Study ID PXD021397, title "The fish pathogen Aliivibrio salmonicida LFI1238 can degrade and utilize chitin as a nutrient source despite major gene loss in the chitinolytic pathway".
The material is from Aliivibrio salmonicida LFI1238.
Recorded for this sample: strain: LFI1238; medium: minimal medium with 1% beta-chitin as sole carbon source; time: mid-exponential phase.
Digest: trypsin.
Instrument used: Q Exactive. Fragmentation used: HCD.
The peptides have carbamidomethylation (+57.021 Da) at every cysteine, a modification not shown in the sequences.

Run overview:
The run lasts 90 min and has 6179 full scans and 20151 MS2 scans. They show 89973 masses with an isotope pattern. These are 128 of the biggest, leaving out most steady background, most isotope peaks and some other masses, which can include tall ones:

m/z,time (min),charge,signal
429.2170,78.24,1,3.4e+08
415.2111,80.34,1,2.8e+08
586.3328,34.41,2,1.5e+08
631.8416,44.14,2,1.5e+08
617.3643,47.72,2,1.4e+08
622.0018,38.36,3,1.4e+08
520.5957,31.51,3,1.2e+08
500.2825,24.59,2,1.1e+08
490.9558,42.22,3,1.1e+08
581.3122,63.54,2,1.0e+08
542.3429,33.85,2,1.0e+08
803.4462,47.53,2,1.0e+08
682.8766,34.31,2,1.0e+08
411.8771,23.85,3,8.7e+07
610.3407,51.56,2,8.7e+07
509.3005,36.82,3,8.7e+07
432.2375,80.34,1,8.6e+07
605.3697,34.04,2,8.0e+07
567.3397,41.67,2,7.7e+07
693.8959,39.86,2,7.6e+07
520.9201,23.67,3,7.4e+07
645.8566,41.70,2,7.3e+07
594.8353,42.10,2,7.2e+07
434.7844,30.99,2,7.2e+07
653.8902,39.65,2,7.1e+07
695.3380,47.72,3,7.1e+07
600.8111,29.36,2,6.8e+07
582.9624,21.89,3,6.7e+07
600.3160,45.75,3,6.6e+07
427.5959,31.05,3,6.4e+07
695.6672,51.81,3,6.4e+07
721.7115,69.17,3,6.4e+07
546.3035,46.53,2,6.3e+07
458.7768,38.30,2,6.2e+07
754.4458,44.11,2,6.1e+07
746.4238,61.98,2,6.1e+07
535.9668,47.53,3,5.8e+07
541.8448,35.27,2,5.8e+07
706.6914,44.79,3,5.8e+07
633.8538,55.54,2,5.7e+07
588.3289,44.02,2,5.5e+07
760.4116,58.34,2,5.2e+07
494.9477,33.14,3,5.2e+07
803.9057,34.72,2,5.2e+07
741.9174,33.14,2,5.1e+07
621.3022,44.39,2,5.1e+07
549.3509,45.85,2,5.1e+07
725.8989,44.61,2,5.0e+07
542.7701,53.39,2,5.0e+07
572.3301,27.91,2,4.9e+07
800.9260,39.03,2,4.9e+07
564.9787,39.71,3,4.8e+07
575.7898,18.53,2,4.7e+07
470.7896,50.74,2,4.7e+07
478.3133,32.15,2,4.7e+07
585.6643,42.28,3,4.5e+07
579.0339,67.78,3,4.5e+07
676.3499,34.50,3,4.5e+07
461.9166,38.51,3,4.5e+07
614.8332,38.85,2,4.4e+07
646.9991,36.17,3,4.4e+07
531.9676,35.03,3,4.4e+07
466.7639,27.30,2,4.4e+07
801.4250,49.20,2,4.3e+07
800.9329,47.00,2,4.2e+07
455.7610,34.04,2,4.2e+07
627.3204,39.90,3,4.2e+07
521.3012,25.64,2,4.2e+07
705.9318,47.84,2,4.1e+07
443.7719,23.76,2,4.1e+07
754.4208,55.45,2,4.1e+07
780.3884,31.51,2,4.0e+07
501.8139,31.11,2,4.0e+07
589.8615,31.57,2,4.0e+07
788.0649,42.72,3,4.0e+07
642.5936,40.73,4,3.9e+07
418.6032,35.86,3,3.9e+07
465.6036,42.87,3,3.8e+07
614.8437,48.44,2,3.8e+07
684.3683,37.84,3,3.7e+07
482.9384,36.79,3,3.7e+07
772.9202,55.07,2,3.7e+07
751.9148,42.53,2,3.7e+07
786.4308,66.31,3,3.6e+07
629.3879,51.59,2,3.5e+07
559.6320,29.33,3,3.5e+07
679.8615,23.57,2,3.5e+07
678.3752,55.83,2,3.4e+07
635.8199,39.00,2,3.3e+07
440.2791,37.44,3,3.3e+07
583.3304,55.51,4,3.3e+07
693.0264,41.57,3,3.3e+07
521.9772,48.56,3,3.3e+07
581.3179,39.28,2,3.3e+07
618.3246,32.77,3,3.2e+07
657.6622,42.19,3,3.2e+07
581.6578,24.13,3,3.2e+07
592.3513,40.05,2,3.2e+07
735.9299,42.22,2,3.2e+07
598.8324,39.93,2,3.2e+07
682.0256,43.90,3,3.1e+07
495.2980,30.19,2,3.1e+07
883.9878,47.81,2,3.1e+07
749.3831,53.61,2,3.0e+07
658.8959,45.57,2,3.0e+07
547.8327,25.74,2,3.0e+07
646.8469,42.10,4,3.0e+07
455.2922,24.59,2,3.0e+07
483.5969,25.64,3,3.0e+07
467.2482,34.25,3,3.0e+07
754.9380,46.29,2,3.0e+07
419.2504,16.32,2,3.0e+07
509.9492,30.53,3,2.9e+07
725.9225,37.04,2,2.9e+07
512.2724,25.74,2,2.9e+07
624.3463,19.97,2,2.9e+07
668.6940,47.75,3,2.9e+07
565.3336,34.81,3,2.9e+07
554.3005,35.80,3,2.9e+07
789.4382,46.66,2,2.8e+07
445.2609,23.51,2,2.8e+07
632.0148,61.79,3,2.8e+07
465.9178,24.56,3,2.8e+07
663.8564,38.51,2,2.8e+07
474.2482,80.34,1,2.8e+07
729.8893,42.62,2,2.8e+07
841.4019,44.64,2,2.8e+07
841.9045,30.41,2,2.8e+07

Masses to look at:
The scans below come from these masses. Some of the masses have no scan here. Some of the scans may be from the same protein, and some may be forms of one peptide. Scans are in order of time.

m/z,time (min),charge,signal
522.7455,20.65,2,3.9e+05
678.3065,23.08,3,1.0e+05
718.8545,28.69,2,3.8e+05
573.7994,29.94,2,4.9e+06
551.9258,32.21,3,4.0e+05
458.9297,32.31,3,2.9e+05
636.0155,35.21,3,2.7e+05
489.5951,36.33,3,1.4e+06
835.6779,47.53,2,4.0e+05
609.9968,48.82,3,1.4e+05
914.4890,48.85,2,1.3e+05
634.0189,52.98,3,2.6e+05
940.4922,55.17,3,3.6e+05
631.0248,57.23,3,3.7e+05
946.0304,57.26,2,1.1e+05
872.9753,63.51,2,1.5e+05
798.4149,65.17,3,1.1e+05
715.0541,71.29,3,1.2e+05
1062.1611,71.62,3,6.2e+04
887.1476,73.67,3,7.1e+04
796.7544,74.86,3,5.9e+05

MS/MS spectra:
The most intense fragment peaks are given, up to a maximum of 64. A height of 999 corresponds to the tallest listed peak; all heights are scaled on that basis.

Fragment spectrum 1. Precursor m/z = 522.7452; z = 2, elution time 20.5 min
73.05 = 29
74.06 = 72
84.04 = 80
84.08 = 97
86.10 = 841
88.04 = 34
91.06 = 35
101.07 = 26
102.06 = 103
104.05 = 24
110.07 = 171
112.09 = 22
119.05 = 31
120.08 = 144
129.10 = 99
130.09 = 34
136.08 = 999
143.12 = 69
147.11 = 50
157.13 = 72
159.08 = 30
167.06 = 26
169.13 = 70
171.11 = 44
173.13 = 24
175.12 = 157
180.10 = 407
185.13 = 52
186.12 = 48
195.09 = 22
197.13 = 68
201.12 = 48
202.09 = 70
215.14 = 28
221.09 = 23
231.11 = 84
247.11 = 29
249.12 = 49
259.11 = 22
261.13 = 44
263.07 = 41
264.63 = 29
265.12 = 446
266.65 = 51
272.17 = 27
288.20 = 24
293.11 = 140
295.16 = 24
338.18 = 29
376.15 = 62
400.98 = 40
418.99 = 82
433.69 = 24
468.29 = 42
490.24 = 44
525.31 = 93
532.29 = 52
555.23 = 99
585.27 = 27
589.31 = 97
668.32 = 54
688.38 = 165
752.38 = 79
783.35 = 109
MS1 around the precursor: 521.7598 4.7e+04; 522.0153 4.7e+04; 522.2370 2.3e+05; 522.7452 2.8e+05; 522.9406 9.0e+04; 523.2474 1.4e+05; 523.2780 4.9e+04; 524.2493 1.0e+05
Matches: {"YEYGPM(ox)LR": "confident"}
Peak identities:
* 84.04 = imm. E-H2O
* 86.10 = imm. L/I
* 102.06 = imm. E
* 104.05 = imm. M
* 112.09 = imm. R-NH3
* 136.08 = imm. Y
* 175.12 = y1
* 221.09 = int(YG)
* 265.12 = a2
* 266.65 = y4²⁺
* 288.20 = y2
* 293.11 = b2
* 295.16 = y5²⁺
* 468.29 = y4-CH4SO
* 525.31 = y5-CH4SO
* 532.29 = y4
* 589.31 = y5
* 688.38 = y6-CH4SO
* 752.38 = y6
Probable second peptide in the scan: LM(ox)DLGCYR/2 at m/z 522.24, with b2 261.13, y2 338.18, b3 376.15, y4 555.23, y5 668.32, y6 783.35

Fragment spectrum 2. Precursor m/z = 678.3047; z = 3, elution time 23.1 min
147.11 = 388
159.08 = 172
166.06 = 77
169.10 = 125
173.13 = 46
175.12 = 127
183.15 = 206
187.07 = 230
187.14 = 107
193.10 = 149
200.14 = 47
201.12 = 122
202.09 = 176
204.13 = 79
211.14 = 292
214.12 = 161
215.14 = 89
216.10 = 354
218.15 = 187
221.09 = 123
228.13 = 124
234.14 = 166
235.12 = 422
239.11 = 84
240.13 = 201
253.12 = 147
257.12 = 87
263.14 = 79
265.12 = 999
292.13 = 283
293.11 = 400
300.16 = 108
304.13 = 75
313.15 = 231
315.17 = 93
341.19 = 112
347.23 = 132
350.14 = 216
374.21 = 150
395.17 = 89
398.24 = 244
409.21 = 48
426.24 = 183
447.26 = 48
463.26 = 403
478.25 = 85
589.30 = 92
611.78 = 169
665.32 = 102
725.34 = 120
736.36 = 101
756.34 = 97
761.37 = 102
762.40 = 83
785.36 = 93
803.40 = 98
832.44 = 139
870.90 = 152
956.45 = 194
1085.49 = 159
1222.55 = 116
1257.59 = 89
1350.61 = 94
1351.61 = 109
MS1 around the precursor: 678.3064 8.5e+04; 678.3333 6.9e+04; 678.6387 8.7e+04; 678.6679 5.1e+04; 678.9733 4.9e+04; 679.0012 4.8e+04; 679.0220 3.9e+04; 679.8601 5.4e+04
Matches: {"YEGYAVGAHEGYAGFNEAK": "confident"}
Peak identities:
* 147.11 = y1
* 200.14 = y2-H2O
* 201.12 = y2-NH3
* 218.15 = y2
* 228.13 = int(AVG)
* 265.12 = a2
* 292.13 = int(GYA)
* 293.11 = b2
* 350.14 = b3
* 395.17 = int(GAHE)
* 611.78 = y11²⁺
* 665.32 = y6
* 725.34 = y14²⁺
* 736.36 = y7
* 870.90 = y17²⁺
* 956.45 = y9
* 1085.49 = y10
* 1222.55 = y11
* 1350.61 = y13
* 1351.61 = y13 13C
Probable second peptide in the scan: DALEPHISAETLDYHHGK/3 at m/z 678.33, with b2 187.07, y2 204.13, b3 300.16, y3 341.19, y4 478.25, y6 756.34, y11 1257.59

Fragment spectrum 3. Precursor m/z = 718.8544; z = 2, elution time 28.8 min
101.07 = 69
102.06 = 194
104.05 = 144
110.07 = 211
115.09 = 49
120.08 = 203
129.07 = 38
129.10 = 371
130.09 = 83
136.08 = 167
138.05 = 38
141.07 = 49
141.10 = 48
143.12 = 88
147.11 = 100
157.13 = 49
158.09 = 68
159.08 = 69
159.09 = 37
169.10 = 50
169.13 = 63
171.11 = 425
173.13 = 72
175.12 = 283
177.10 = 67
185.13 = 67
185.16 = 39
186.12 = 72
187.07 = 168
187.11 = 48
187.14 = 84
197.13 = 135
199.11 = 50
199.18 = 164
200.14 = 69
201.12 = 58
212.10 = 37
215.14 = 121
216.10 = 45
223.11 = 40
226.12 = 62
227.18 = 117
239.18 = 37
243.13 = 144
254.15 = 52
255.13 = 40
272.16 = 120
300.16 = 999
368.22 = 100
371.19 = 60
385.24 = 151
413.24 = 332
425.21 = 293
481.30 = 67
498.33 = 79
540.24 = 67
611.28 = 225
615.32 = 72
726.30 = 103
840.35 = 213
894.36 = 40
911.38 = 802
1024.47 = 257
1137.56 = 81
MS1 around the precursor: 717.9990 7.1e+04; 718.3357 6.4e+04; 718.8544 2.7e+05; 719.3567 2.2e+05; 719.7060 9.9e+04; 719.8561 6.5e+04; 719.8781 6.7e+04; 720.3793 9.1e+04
Matches: {"IGELIANDADSYR": "confident"}
Peak identities:
* 102.06 = imm. E
* 136.08 = imm. Y
* 143.12 = a2
* 157.13 = int(IA-CO)
* 158.09 = y1-NH3
* 159.08 = int(GE-CO)
* 171.11 = b2
* 175.12 = y1
* 185.13 = int(IA)
* 187.07 = int(GE)
* 199.18 = int(LI-CO)
* 215.14 = int(EL-CO)
* 227.18 = int(LI)
* 243.13 = int(EL)
* 272.16 = a3
* 300.16 = b3
* 385.24 = a4
* 413.24 = b4
* 425.21 = y3
* 540.24 = y4
* 611.28 = y5
* 726.30 = y6
* 840.35 = y7
* 894.36 = y8-NH3
* 911.38 = y8
* 1024.47 = y9
* 1137.56 = y10

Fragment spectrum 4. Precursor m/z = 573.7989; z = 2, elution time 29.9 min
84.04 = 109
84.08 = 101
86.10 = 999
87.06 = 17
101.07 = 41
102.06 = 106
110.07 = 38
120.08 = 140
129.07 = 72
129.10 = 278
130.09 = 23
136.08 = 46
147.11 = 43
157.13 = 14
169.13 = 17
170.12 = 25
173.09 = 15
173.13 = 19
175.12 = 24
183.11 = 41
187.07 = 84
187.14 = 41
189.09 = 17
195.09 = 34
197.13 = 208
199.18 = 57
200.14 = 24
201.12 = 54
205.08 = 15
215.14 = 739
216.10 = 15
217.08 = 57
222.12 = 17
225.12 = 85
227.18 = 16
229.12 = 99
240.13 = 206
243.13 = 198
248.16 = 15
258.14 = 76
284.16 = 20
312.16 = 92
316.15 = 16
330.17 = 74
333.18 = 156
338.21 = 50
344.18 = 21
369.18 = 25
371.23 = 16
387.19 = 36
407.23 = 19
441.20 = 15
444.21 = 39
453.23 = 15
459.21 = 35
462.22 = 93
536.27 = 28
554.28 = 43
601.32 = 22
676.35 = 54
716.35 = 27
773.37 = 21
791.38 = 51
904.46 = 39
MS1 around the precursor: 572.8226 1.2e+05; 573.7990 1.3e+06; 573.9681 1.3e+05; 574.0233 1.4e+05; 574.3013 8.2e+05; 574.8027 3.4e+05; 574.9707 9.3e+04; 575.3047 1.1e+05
Matches: {"EILDTIEKEG": "confident"}
Peak identities:
* 84.04 = imm. E-H2O
* 84.08 = imm. K-NH3
* 86.10 = imm. L/I
* 102.06 = a1
* 187.07 = y2-H2O
* 189.09 = int(DT-CO)
* 199.18 = int(IL-CO)
* 201.12 = int(LD-CO)
* 205.08 = y2
* 215.14 = a2
* 217.08 = int(DT)
* 225.12 = b2-H2O
* 227.18 = int(IL)
* 229.12 = int(LD)
* 240.13 = int(EK-H2O)
* 243.13 = b2
* 258.14 = int(EK)
* 316.15 = y3-NH3
* 330.17 = y6-NH3²⁺
* 333.18 = y3
* 338.21 = b3-H2O
* 344.18 = int(TIE)
* 371.23 = int(IEK)
* 387.19 = y7-H2O²⁺
* 444.21 = y4-H2O
* 453.23 = b4-H2O
* 459.21 = int(DTIE)
* 462.22 = y4
* 554.28 = b5-H2O
* 676.35 = y6
* 773.37 = y7-H2O
* 791.38 = y7
* 904.46 = y8

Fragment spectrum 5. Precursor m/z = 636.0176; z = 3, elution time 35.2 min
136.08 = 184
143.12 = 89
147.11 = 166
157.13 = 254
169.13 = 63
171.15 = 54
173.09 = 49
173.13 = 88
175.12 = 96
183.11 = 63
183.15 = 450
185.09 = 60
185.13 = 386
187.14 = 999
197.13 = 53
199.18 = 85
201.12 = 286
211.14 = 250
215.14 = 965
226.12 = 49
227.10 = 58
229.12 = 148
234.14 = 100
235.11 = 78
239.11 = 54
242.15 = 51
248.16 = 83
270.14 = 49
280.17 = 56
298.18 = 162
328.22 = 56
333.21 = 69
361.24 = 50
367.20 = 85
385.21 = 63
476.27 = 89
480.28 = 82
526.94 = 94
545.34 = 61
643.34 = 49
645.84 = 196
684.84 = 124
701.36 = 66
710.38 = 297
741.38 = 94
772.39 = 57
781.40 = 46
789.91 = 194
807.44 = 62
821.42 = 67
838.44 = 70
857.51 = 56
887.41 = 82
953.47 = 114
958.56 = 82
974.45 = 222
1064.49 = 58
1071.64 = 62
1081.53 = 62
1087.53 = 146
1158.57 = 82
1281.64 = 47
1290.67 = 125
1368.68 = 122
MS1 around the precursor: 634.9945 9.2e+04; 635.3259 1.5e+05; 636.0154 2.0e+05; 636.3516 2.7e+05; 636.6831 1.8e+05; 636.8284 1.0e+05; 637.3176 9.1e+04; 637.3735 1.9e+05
Matches: {"TLIPLSSLQDQPHDLTK": "confident"}
Peak identities:
* 147.11 = y1
* 173.13 = int(LS-CO)
* 183.11 = int(LS-H2O)
* 183.15 = int(IP-CO)
* 187.14 = a2
* 197.13 = b2-H2O
* 201.12 = int(LS)
* 211.14 = int(IP)
* 215.14 = b2
* 226.12 = int(QP)
* 229.12 = int(DL)
* 242.15 = int(LQ)
* 248.16 = y2
* 280.17 = int(PLS-H2O)
* 298.18 = int(PLS)
* 328.22 = b3
* 361.24 = y3
* 385.21 = int(PLSS)
* 476.27 = y4
* 526.94 = y14³⁺
* 684.84 = y12²⁺
* 710.38 = y6
* 741.38 = y13²⁺
* 781.40 = y14-NH3²⁺
* 789.91 = y14²⁺
* 821.42 = y7-NH3
* 838.44 = y7
* 953.47 = y8
* 1081.53 = y9
* 1281.64 = y11
* 1368.68 = y12

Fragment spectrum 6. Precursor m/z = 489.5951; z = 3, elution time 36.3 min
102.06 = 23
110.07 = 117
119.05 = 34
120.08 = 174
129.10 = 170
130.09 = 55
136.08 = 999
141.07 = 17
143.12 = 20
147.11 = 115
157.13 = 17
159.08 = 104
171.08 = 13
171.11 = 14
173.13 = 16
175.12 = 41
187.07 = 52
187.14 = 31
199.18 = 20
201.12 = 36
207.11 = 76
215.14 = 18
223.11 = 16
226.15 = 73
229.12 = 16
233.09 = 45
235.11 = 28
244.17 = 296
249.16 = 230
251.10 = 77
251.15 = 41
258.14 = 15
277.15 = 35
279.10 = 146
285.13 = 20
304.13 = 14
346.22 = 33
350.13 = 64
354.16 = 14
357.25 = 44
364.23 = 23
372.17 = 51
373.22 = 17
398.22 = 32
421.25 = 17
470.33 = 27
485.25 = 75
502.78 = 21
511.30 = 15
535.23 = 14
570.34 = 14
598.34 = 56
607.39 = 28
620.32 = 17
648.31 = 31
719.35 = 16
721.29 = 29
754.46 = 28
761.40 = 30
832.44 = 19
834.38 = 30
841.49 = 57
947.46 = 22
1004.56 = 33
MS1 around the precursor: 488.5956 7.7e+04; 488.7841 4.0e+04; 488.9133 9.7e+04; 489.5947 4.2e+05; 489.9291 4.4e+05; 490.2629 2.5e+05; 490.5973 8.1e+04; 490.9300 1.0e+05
Matches: {"IYDAYSFHLLPK": "confident"}
Peak identities:
* 110.07 = imm. H
* 120.08 = imm. F
* 129.10 = y1-H2O
* 130.09 = y1-NH3
* 136.08 = imm. Y
* 147.11 = y1
* 159.08 = int(DA-CO)
* 187.07 = int(DA)
* 207.11 = int(AY-CO)
* 223.11 = int(YS-CO)
* 226.15 = y2-H2O
* 233.09 = int(YS-H2O)
* 235.11 = int(AY)
* 244.17 = y2
* 249.16 = a2
* 251.10 = int(YS)
* 251.15 = int(HL)
* 277.15 = b2
* 279.10 = int(YD)
* 285.13 = int(FH)
* 350.13 = int(YDA)
* 354.16 = int(SFH-H2O)
* 357.25 = y3
* 364.23 = int(HLL)
* 372.17 = int(SFH)
* 398.22 = int(FHL)
* 421.25 = y7²⁺
* 470.33 = y4
* 485.25 = int(SFHL)
* 502.78 = y8²⁺
* 511.30 = int(FHLL)
* 535.23 = int(YSFH)
* 607.39 = y5
* 754.46 = y6
* 841.49 = y7
* 1004.56 = y8

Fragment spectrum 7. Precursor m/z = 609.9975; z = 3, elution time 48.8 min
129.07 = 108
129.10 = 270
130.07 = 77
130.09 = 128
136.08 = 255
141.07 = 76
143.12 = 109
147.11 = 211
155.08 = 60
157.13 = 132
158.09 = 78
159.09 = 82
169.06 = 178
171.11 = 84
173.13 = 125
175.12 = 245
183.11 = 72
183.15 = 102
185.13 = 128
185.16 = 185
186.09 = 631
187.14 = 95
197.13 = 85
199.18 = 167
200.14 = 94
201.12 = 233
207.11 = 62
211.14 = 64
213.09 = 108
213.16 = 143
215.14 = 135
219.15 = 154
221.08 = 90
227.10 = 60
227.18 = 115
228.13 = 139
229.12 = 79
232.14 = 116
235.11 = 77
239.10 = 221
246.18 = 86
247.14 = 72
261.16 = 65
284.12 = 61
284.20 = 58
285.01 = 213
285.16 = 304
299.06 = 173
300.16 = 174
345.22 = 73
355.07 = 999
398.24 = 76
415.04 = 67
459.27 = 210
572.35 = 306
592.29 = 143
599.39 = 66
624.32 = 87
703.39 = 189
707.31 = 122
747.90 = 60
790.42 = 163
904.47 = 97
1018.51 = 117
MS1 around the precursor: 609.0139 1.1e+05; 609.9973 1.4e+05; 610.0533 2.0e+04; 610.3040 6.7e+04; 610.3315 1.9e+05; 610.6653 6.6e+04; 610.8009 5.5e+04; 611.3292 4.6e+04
Matches: {"GQVILADINNSMLNIGR": "confident"}
Peak identities:
* 158.09 = a2
* 169.06 = b2-NH3
* 175.12 = y1
* 186.09 = b2
* 232.14 = y2
* 285.16 = b3
* 300.16 = int(LAD)
* 345.22 = y3
* 398.24 = b4
* 459.27 = y4
* 572.35 = y5
* 703.39 = y6
* 790.42 = y7
* 904.47 = y8
* 1018.51 = y9

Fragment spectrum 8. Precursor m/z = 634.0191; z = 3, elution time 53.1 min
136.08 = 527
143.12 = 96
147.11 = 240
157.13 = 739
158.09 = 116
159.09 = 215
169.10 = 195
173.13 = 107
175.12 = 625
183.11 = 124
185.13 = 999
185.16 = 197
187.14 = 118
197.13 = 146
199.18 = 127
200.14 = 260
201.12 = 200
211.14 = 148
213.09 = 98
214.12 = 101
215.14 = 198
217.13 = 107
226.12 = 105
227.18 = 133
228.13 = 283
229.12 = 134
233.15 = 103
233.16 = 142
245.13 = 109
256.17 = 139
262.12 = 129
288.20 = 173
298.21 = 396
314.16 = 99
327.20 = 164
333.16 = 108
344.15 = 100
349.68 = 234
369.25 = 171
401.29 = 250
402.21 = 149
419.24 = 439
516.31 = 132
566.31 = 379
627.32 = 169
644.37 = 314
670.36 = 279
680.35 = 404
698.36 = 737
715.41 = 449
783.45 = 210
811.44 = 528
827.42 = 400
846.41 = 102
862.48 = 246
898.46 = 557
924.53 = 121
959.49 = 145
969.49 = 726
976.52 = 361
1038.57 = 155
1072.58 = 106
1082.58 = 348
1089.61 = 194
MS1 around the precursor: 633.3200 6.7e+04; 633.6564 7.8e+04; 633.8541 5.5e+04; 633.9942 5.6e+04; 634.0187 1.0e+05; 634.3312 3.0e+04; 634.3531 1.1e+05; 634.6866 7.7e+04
Matches: {"RLNENAILNFAQDILR": "confident"}
Peak identities:
* 158.09 = y1-NH3
* 175.12 = y1
* 288.20 = y2
* 314.16 = b5²⁺
* 333.16 = int(NFA)
* 349.68 = b6²⁺
* 401.29 = y3
* 516.31 = y4
* 627.32 = b5
* 644.37 = y5
* 670.36 = a6
* 680.35 = b6-H2O
* 698.36 = b6
* 715.41 = y6
* 783.45 = a7
* 811.44 = b7
* 862.48 = y7
* 924.53 = b8
* 959.49 = y8-NH3
* 976.52 = y8
* 1038.57 = b9
* 1072.58 = y9-NH3
* 1089.61 = y9
Probable second peptide in the scan: ALLAAFNFPFR/2 at m/z 633.85, with b2 185.13, b3 298.21, b4 369.25, y3 419.24, y4 566.31, y6 827.42, y7 898.46, y8 969.49, y9 1082.58

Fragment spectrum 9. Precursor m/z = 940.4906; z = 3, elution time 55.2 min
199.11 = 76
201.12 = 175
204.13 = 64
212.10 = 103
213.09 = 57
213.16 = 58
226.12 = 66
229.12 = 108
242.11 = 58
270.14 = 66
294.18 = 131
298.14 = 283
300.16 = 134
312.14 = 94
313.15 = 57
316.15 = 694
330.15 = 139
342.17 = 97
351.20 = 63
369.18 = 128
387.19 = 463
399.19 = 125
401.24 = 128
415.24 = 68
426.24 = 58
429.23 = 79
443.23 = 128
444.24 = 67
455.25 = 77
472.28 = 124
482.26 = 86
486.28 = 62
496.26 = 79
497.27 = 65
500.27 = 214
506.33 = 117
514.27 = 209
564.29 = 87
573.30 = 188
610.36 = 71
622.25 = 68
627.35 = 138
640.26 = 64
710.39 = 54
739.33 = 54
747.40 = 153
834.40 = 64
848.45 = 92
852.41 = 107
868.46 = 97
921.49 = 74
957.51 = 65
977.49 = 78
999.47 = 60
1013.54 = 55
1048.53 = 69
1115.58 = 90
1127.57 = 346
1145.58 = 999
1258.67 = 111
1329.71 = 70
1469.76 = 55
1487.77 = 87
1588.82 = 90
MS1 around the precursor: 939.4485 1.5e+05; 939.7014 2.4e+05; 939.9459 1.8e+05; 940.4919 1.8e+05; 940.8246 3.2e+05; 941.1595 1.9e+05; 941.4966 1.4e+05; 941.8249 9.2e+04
Matches: none found

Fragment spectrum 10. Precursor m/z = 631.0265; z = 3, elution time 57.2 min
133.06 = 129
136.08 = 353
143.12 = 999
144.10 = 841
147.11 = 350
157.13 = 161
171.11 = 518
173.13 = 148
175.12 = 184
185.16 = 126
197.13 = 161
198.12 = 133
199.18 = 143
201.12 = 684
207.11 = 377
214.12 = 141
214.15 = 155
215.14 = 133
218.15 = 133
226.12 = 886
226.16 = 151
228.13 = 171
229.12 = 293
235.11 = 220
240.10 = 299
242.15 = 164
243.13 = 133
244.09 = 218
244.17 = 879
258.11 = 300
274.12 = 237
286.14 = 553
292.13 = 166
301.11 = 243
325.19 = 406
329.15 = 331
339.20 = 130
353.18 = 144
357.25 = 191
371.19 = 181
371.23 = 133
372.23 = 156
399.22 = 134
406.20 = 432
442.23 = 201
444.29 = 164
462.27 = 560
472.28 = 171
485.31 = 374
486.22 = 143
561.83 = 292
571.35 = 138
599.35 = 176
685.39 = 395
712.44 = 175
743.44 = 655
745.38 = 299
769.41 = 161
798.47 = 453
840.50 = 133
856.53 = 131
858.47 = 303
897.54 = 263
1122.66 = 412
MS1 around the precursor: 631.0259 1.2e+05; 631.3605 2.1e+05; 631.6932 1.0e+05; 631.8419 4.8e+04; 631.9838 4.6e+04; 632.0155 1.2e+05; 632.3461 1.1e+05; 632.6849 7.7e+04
Matches: {"GLDIEQLPQVINVDLPK": "confident"}
Peak identities:
* 143.12 = a2
* 147.11 = y1
* 171.11 = b2
* 226.16 = y2-H2O
* 244.17 = y2
* 286.14 = b3
* 325.19 = int(PQV)
* 329.15 = int(NVD)
* 339.20 = int(QLP)
* 353.18 = int(IEQ-H2O)
* 357.25 = y3
* 371.19 = int(IEQ)
* 371.23 = a4
* 399.22 = b4
* 442.23 = int(INVD)
* 472.28 = y4
* 486.22 = int(DIEQ)
* 561.83 = y10²⁺
* 571.35 = y5
* 685.39 = y6
* 769.41 = b7
* 798.47 = y7
* 897.54 = y8
* 1122.66 = y10

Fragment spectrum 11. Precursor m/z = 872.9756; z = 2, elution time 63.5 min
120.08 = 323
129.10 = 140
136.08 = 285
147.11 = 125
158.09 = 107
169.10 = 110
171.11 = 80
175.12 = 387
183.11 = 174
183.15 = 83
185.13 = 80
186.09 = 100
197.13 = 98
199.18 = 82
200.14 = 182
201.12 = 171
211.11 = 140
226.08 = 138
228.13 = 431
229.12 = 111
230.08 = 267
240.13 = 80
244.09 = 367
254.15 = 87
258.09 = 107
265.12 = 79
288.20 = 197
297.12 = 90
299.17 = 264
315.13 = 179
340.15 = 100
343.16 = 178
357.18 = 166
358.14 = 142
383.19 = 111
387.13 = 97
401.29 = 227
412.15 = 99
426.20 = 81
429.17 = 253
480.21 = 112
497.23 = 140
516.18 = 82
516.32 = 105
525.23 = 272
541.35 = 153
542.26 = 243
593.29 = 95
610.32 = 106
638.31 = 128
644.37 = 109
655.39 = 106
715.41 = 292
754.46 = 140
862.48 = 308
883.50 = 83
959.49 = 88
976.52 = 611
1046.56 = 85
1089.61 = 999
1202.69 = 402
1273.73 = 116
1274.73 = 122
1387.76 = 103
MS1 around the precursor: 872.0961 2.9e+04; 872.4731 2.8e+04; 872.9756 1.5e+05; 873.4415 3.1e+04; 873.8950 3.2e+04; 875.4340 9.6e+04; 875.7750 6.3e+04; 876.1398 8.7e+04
Matches: {"LNENAILNFAQDILR via the M+1 peak": "confident"}
Peak identities:
* 120.08 = imm. F
* 158.09 = y1-NH3
* 175.12 = y1
* 185.13 = int(AI)
* 186.09 = int(NA)
* 200.14 = a2
* 201.12 = int(DI-CO)
* 211.11 = b2-NH3
* 226.08 = int(NE-H2O)
* 228.13 = b2
* 229.12 = int(DI)
* 244.09 = int(NE)
* 288.20 = y2
* 297.12 = int(ENA-H2O)
* 299.17 = int(NAI)
* 315.13 = int(ENA)
* 340.15 = b3-NH3
* 357.18 = b3
* 358.14 = int(NEN)
* 401.29 = y3
* 429.17 = int(NENA)
* 516.32 = y4
* 525.23 = b5-NH3
* 542.26 = b5
* 638.31 = b6-NH3
* 644.37 = y5
* 715.41 = y6
* 862.48 = y7
* 959.49 = y8-NH3
* 976.52 = y8
* 1089.61 = y9
* 1202.69 = y10
* 1273.73 = y11
* 1274.73 = y11 13C
* 1387.76 = y12

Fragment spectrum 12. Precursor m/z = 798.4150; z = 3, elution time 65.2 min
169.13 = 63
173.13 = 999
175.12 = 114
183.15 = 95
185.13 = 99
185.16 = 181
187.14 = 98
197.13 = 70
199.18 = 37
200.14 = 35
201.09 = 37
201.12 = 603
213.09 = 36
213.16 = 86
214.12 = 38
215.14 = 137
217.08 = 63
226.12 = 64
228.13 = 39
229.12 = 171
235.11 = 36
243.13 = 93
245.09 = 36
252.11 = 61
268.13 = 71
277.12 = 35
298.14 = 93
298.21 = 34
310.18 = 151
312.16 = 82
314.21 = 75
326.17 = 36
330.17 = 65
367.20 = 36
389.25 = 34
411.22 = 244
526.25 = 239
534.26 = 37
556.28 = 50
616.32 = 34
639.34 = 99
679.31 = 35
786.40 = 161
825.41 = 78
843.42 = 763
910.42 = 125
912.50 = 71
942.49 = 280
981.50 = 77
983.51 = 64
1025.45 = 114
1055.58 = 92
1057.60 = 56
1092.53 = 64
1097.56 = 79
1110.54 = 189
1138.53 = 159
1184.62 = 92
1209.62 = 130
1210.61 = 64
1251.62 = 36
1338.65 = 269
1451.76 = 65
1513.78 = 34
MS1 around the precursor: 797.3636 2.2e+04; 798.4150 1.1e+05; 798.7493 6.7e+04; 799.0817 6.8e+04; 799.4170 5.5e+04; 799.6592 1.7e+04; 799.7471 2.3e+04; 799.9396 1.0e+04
Matches: {"SIIDSINHTEVELVGFIDTYK": "confident"}
Peak identities:
* 173.13 = a2
* 185.16 = int(LV-CO)
* 200.14 = int(IN-CO)
* 201.12 = b2
* 213.16 = int(LV)
* 215.14 = int(EL-CO)
* 217.08 = int(DT)
* 228.13 = int(IN)
* 229.12 = int(ID)
* 243.13 = int(EL)
* 252.11 = int(NH)
* 310.18 = y2
* 312.16 = int(TEV-H2O)
* 314.21 = b3
* 330.17 = int(TEV)
* 411.22 = y3
* 526.25 = y4
* 639.34 = y5
* 786.40 = y6
* 825.41 = y7-H2O
* 843.42 = y7
* 942.49 = y8
* 981.50 = b9
* 1055.58 = y9
* 1092.53 = b10-H2O
* 1110.54 = b10
* 1184.62 = y10
* 1209.62 = b11
* 1338.65 = b12
* 1513.78 = y13

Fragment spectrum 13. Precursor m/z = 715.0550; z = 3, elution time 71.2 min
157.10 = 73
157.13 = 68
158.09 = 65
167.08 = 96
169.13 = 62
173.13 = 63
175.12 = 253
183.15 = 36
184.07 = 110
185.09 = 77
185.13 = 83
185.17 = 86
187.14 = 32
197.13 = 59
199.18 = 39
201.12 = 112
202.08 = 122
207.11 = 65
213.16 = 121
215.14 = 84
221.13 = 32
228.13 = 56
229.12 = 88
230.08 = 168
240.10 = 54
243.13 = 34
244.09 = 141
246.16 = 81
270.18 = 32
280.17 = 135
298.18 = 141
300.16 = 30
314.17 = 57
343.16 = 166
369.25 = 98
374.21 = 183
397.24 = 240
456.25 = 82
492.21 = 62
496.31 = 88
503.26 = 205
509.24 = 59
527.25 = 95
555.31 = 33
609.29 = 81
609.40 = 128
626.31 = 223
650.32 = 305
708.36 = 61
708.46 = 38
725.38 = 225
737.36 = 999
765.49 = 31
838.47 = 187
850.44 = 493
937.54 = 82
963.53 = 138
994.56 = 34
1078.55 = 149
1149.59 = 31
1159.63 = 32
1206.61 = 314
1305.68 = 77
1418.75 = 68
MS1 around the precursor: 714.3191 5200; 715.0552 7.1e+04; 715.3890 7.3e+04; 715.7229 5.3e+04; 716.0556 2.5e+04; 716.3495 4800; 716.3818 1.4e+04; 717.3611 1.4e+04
Matches: {"NDPSLVVLVGADLLSFEQAR": "confident"}
Peak identities:
* 157.10 = int(VG)
* 158.09 = y1-NH3
* 167.08 = int(PS-H2O)
* 173.13 = int(SL-CO)
* 175.12 = y1
* 185.09 = int(PS)
* 185.17 = int(LV-CO)
* 201.12 = int(SL)
* 202.08 = a2
* 213.16 = int(LV)
* 228.13 = int(VGA)
* 229.12 = int(DL)
* 230.08 = b2
* 244.09 = int(GAD)
* 246.16 = y2
* 270.18 = int(LVG)
* 280.17 = int(PSL-H2O)
* 298.18 = int(PSL)
* 300.16 = int(ADL)
* 343.16 = int(VGAD)
* 369.25 = int(VLVG)
* 374.21 = y3
* 397.24 = int(PSLV)
* 492.21 = int(SFEQ)
* 496.31 = int(PSLVV)
* 503.26 = y4
* 509.24 = b5-H2O
* 527.25 = b5
* 609.29 = b6-NH3
* 609.40 = int(PSLVVL)
* 626.31 = b6
* 650.32 = y5
* 708.36 = b7-NH3
* 725.38 = b7
* 737.36 = y6
* 838.47 = b8
* 850.44 = y7
* 937.54 = b9
* 963.53 = y8
* 994.56 = b10
* 1078.55 = y9
* 1149.59 = y10
* 1206.61 = y11
* 1305.68 = y12
* 1418.75 = y13

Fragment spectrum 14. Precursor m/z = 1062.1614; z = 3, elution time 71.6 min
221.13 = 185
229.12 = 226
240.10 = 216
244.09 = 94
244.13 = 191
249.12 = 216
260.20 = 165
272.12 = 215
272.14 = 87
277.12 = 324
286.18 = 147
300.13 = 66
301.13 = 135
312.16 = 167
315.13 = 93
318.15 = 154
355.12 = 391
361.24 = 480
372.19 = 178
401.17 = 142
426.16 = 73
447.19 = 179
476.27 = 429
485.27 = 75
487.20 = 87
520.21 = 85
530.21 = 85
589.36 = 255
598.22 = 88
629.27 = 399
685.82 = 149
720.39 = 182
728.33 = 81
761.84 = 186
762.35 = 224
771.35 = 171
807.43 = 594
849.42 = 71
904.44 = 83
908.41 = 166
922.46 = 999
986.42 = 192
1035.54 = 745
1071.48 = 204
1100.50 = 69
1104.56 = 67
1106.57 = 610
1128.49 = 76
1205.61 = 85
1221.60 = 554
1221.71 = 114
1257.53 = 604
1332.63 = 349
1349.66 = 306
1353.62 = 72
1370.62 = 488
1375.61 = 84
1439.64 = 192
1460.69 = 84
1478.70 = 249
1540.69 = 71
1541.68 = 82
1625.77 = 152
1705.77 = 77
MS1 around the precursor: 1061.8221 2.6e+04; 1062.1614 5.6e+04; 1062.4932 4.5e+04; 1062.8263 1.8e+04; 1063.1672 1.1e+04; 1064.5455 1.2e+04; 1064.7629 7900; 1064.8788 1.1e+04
Matches: unknown

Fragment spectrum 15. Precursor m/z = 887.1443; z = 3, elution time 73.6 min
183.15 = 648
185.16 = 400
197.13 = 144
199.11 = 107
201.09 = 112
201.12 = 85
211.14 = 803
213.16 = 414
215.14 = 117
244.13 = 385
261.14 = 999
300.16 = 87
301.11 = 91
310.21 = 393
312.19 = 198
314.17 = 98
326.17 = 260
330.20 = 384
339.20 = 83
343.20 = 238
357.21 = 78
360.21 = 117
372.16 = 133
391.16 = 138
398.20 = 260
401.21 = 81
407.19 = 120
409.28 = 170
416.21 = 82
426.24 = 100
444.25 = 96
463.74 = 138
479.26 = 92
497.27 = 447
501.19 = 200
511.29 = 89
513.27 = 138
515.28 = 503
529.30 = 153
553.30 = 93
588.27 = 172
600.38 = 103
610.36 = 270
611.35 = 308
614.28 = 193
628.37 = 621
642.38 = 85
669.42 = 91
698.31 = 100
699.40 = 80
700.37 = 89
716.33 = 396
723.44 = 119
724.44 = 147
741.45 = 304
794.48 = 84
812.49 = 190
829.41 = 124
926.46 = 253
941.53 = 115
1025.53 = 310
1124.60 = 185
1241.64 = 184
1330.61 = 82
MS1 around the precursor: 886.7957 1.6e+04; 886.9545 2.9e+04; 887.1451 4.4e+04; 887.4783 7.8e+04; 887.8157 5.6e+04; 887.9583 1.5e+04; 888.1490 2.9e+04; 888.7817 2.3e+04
Matches: unknown

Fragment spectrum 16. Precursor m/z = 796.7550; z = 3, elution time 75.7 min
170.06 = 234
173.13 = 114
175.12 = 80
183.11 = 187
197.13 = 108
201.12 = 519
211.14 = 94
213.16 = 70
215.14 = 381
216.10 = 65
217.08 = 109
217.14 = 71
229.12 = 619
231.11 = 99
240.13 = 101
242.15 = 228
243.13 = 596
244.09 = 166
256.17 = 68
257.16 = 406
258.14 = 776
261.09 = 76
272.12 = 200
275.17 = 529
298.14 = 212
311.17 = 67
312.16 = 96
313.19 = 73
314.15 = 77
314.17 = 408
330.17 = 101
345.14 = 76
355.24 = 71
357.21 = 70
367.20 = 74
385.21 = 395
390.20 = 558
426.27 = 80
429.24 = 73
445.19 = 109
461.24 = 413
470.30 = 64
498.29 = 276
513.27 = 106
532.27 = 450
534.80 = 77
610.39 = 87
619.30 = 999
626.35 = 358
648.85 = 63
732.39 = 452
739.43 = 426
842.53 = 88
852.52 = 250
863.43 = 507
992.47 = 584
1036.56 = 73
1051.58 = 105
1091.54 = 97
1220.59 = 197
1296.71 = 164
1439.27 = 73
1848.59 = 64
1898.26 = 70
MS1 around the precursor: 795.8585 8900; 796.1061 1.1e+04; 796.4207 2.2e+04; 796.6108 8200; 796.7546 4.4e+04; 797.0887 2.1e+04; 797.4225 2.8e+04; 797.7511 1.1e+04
Matches: unidentified
Several fragments fit a peptide of similar m/z: LEAAIQLIDTVEVEMLSAADQK/3 at m/z 796.42, with b2 243.13, y2 275.17, b3 314.17, b4 385.21, y3 390.20, y4 461.24, b5 498.29, y5 532.27, y6 619.30, b6 626.35, y7 732.39, b7 739.43, b8 852.52, y8 863.43, y9 992.47, y10 1091.54, y11 1220.59, b12 1296.71

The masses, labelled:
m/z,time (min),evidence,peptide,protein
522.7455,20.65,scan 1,YEYGPM(ox)LR,nqrA
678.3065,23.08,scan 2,YEGYAVGAHEGYAGFNEAK,Major capsid protein (B6EIR9)
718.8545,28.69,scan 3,IGELIANDADSYR,ubiE
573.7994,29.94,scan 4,EILDTIEKEG,nqrA
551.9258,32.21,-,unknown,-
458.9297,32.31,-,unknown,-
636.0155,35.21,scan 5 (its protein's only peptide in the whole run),TLIPLSSLQDQPHDLTK,ubiC (rests on one peptide)
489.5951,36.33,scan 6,IYDAYSFHLLPK,ubiE
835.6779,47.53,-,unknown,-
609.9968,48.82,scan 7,GQVILADINNSMLNIGR,ubiE
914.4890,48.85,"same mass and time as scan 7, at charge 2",GQVILADINNSMLNIGR,ubiE
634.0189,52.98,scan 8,RLNENAILNFAQDILR,Major capsid protein (B6EIR9)
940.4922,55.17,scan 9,unknown,-
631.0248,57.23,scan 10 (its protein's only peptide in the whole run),GLDIEQLPQVINVDLPK,rhlE (rests on one peptide)
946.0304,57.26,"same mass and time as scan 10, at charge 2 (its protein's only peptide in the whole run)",GLDIEQLPQVINVDLPK,rhlE (rests on one peptide)
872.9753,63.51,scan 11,LNENAILNFAQDILR via the M+1 peak,Major capsid protein (B6EIR9)
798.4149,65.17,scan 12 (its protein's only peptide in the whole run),SIIDSINHTEVELVGFIDTYK,neuD (rests on one peptide)
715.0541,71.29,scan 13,NDPSLVVLVGADLLSFEQAR,Major capsid protein (B6EIR9)
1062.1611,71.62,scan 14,unknown,-
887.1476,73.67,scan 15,unknown,-
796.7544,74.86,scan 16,unknown,-

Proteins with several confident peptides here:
- Scans 1 and 4: 2 peptides of Na(+)-translocating NADH-quinone reductase subunit A (nqrA, B6EIC3). These scans cover residues 429-446 of its 446 residues.
- Scans 2, 8, 11 and 13: 4 peptides of Major capsid protein (VSAL_I1028, B6EIR9). These scans cover residues 127-142, 217-236 and 310-328 of its 336 residues.
- Scans 3, 6 and 7: 3 peptides of Ubiquinone/menaquinone biosynthesis C-methyltransferase UbiE (ubiE, B6EHA4). These scans cover residues 92-108 and 185-209 of its 254 residues.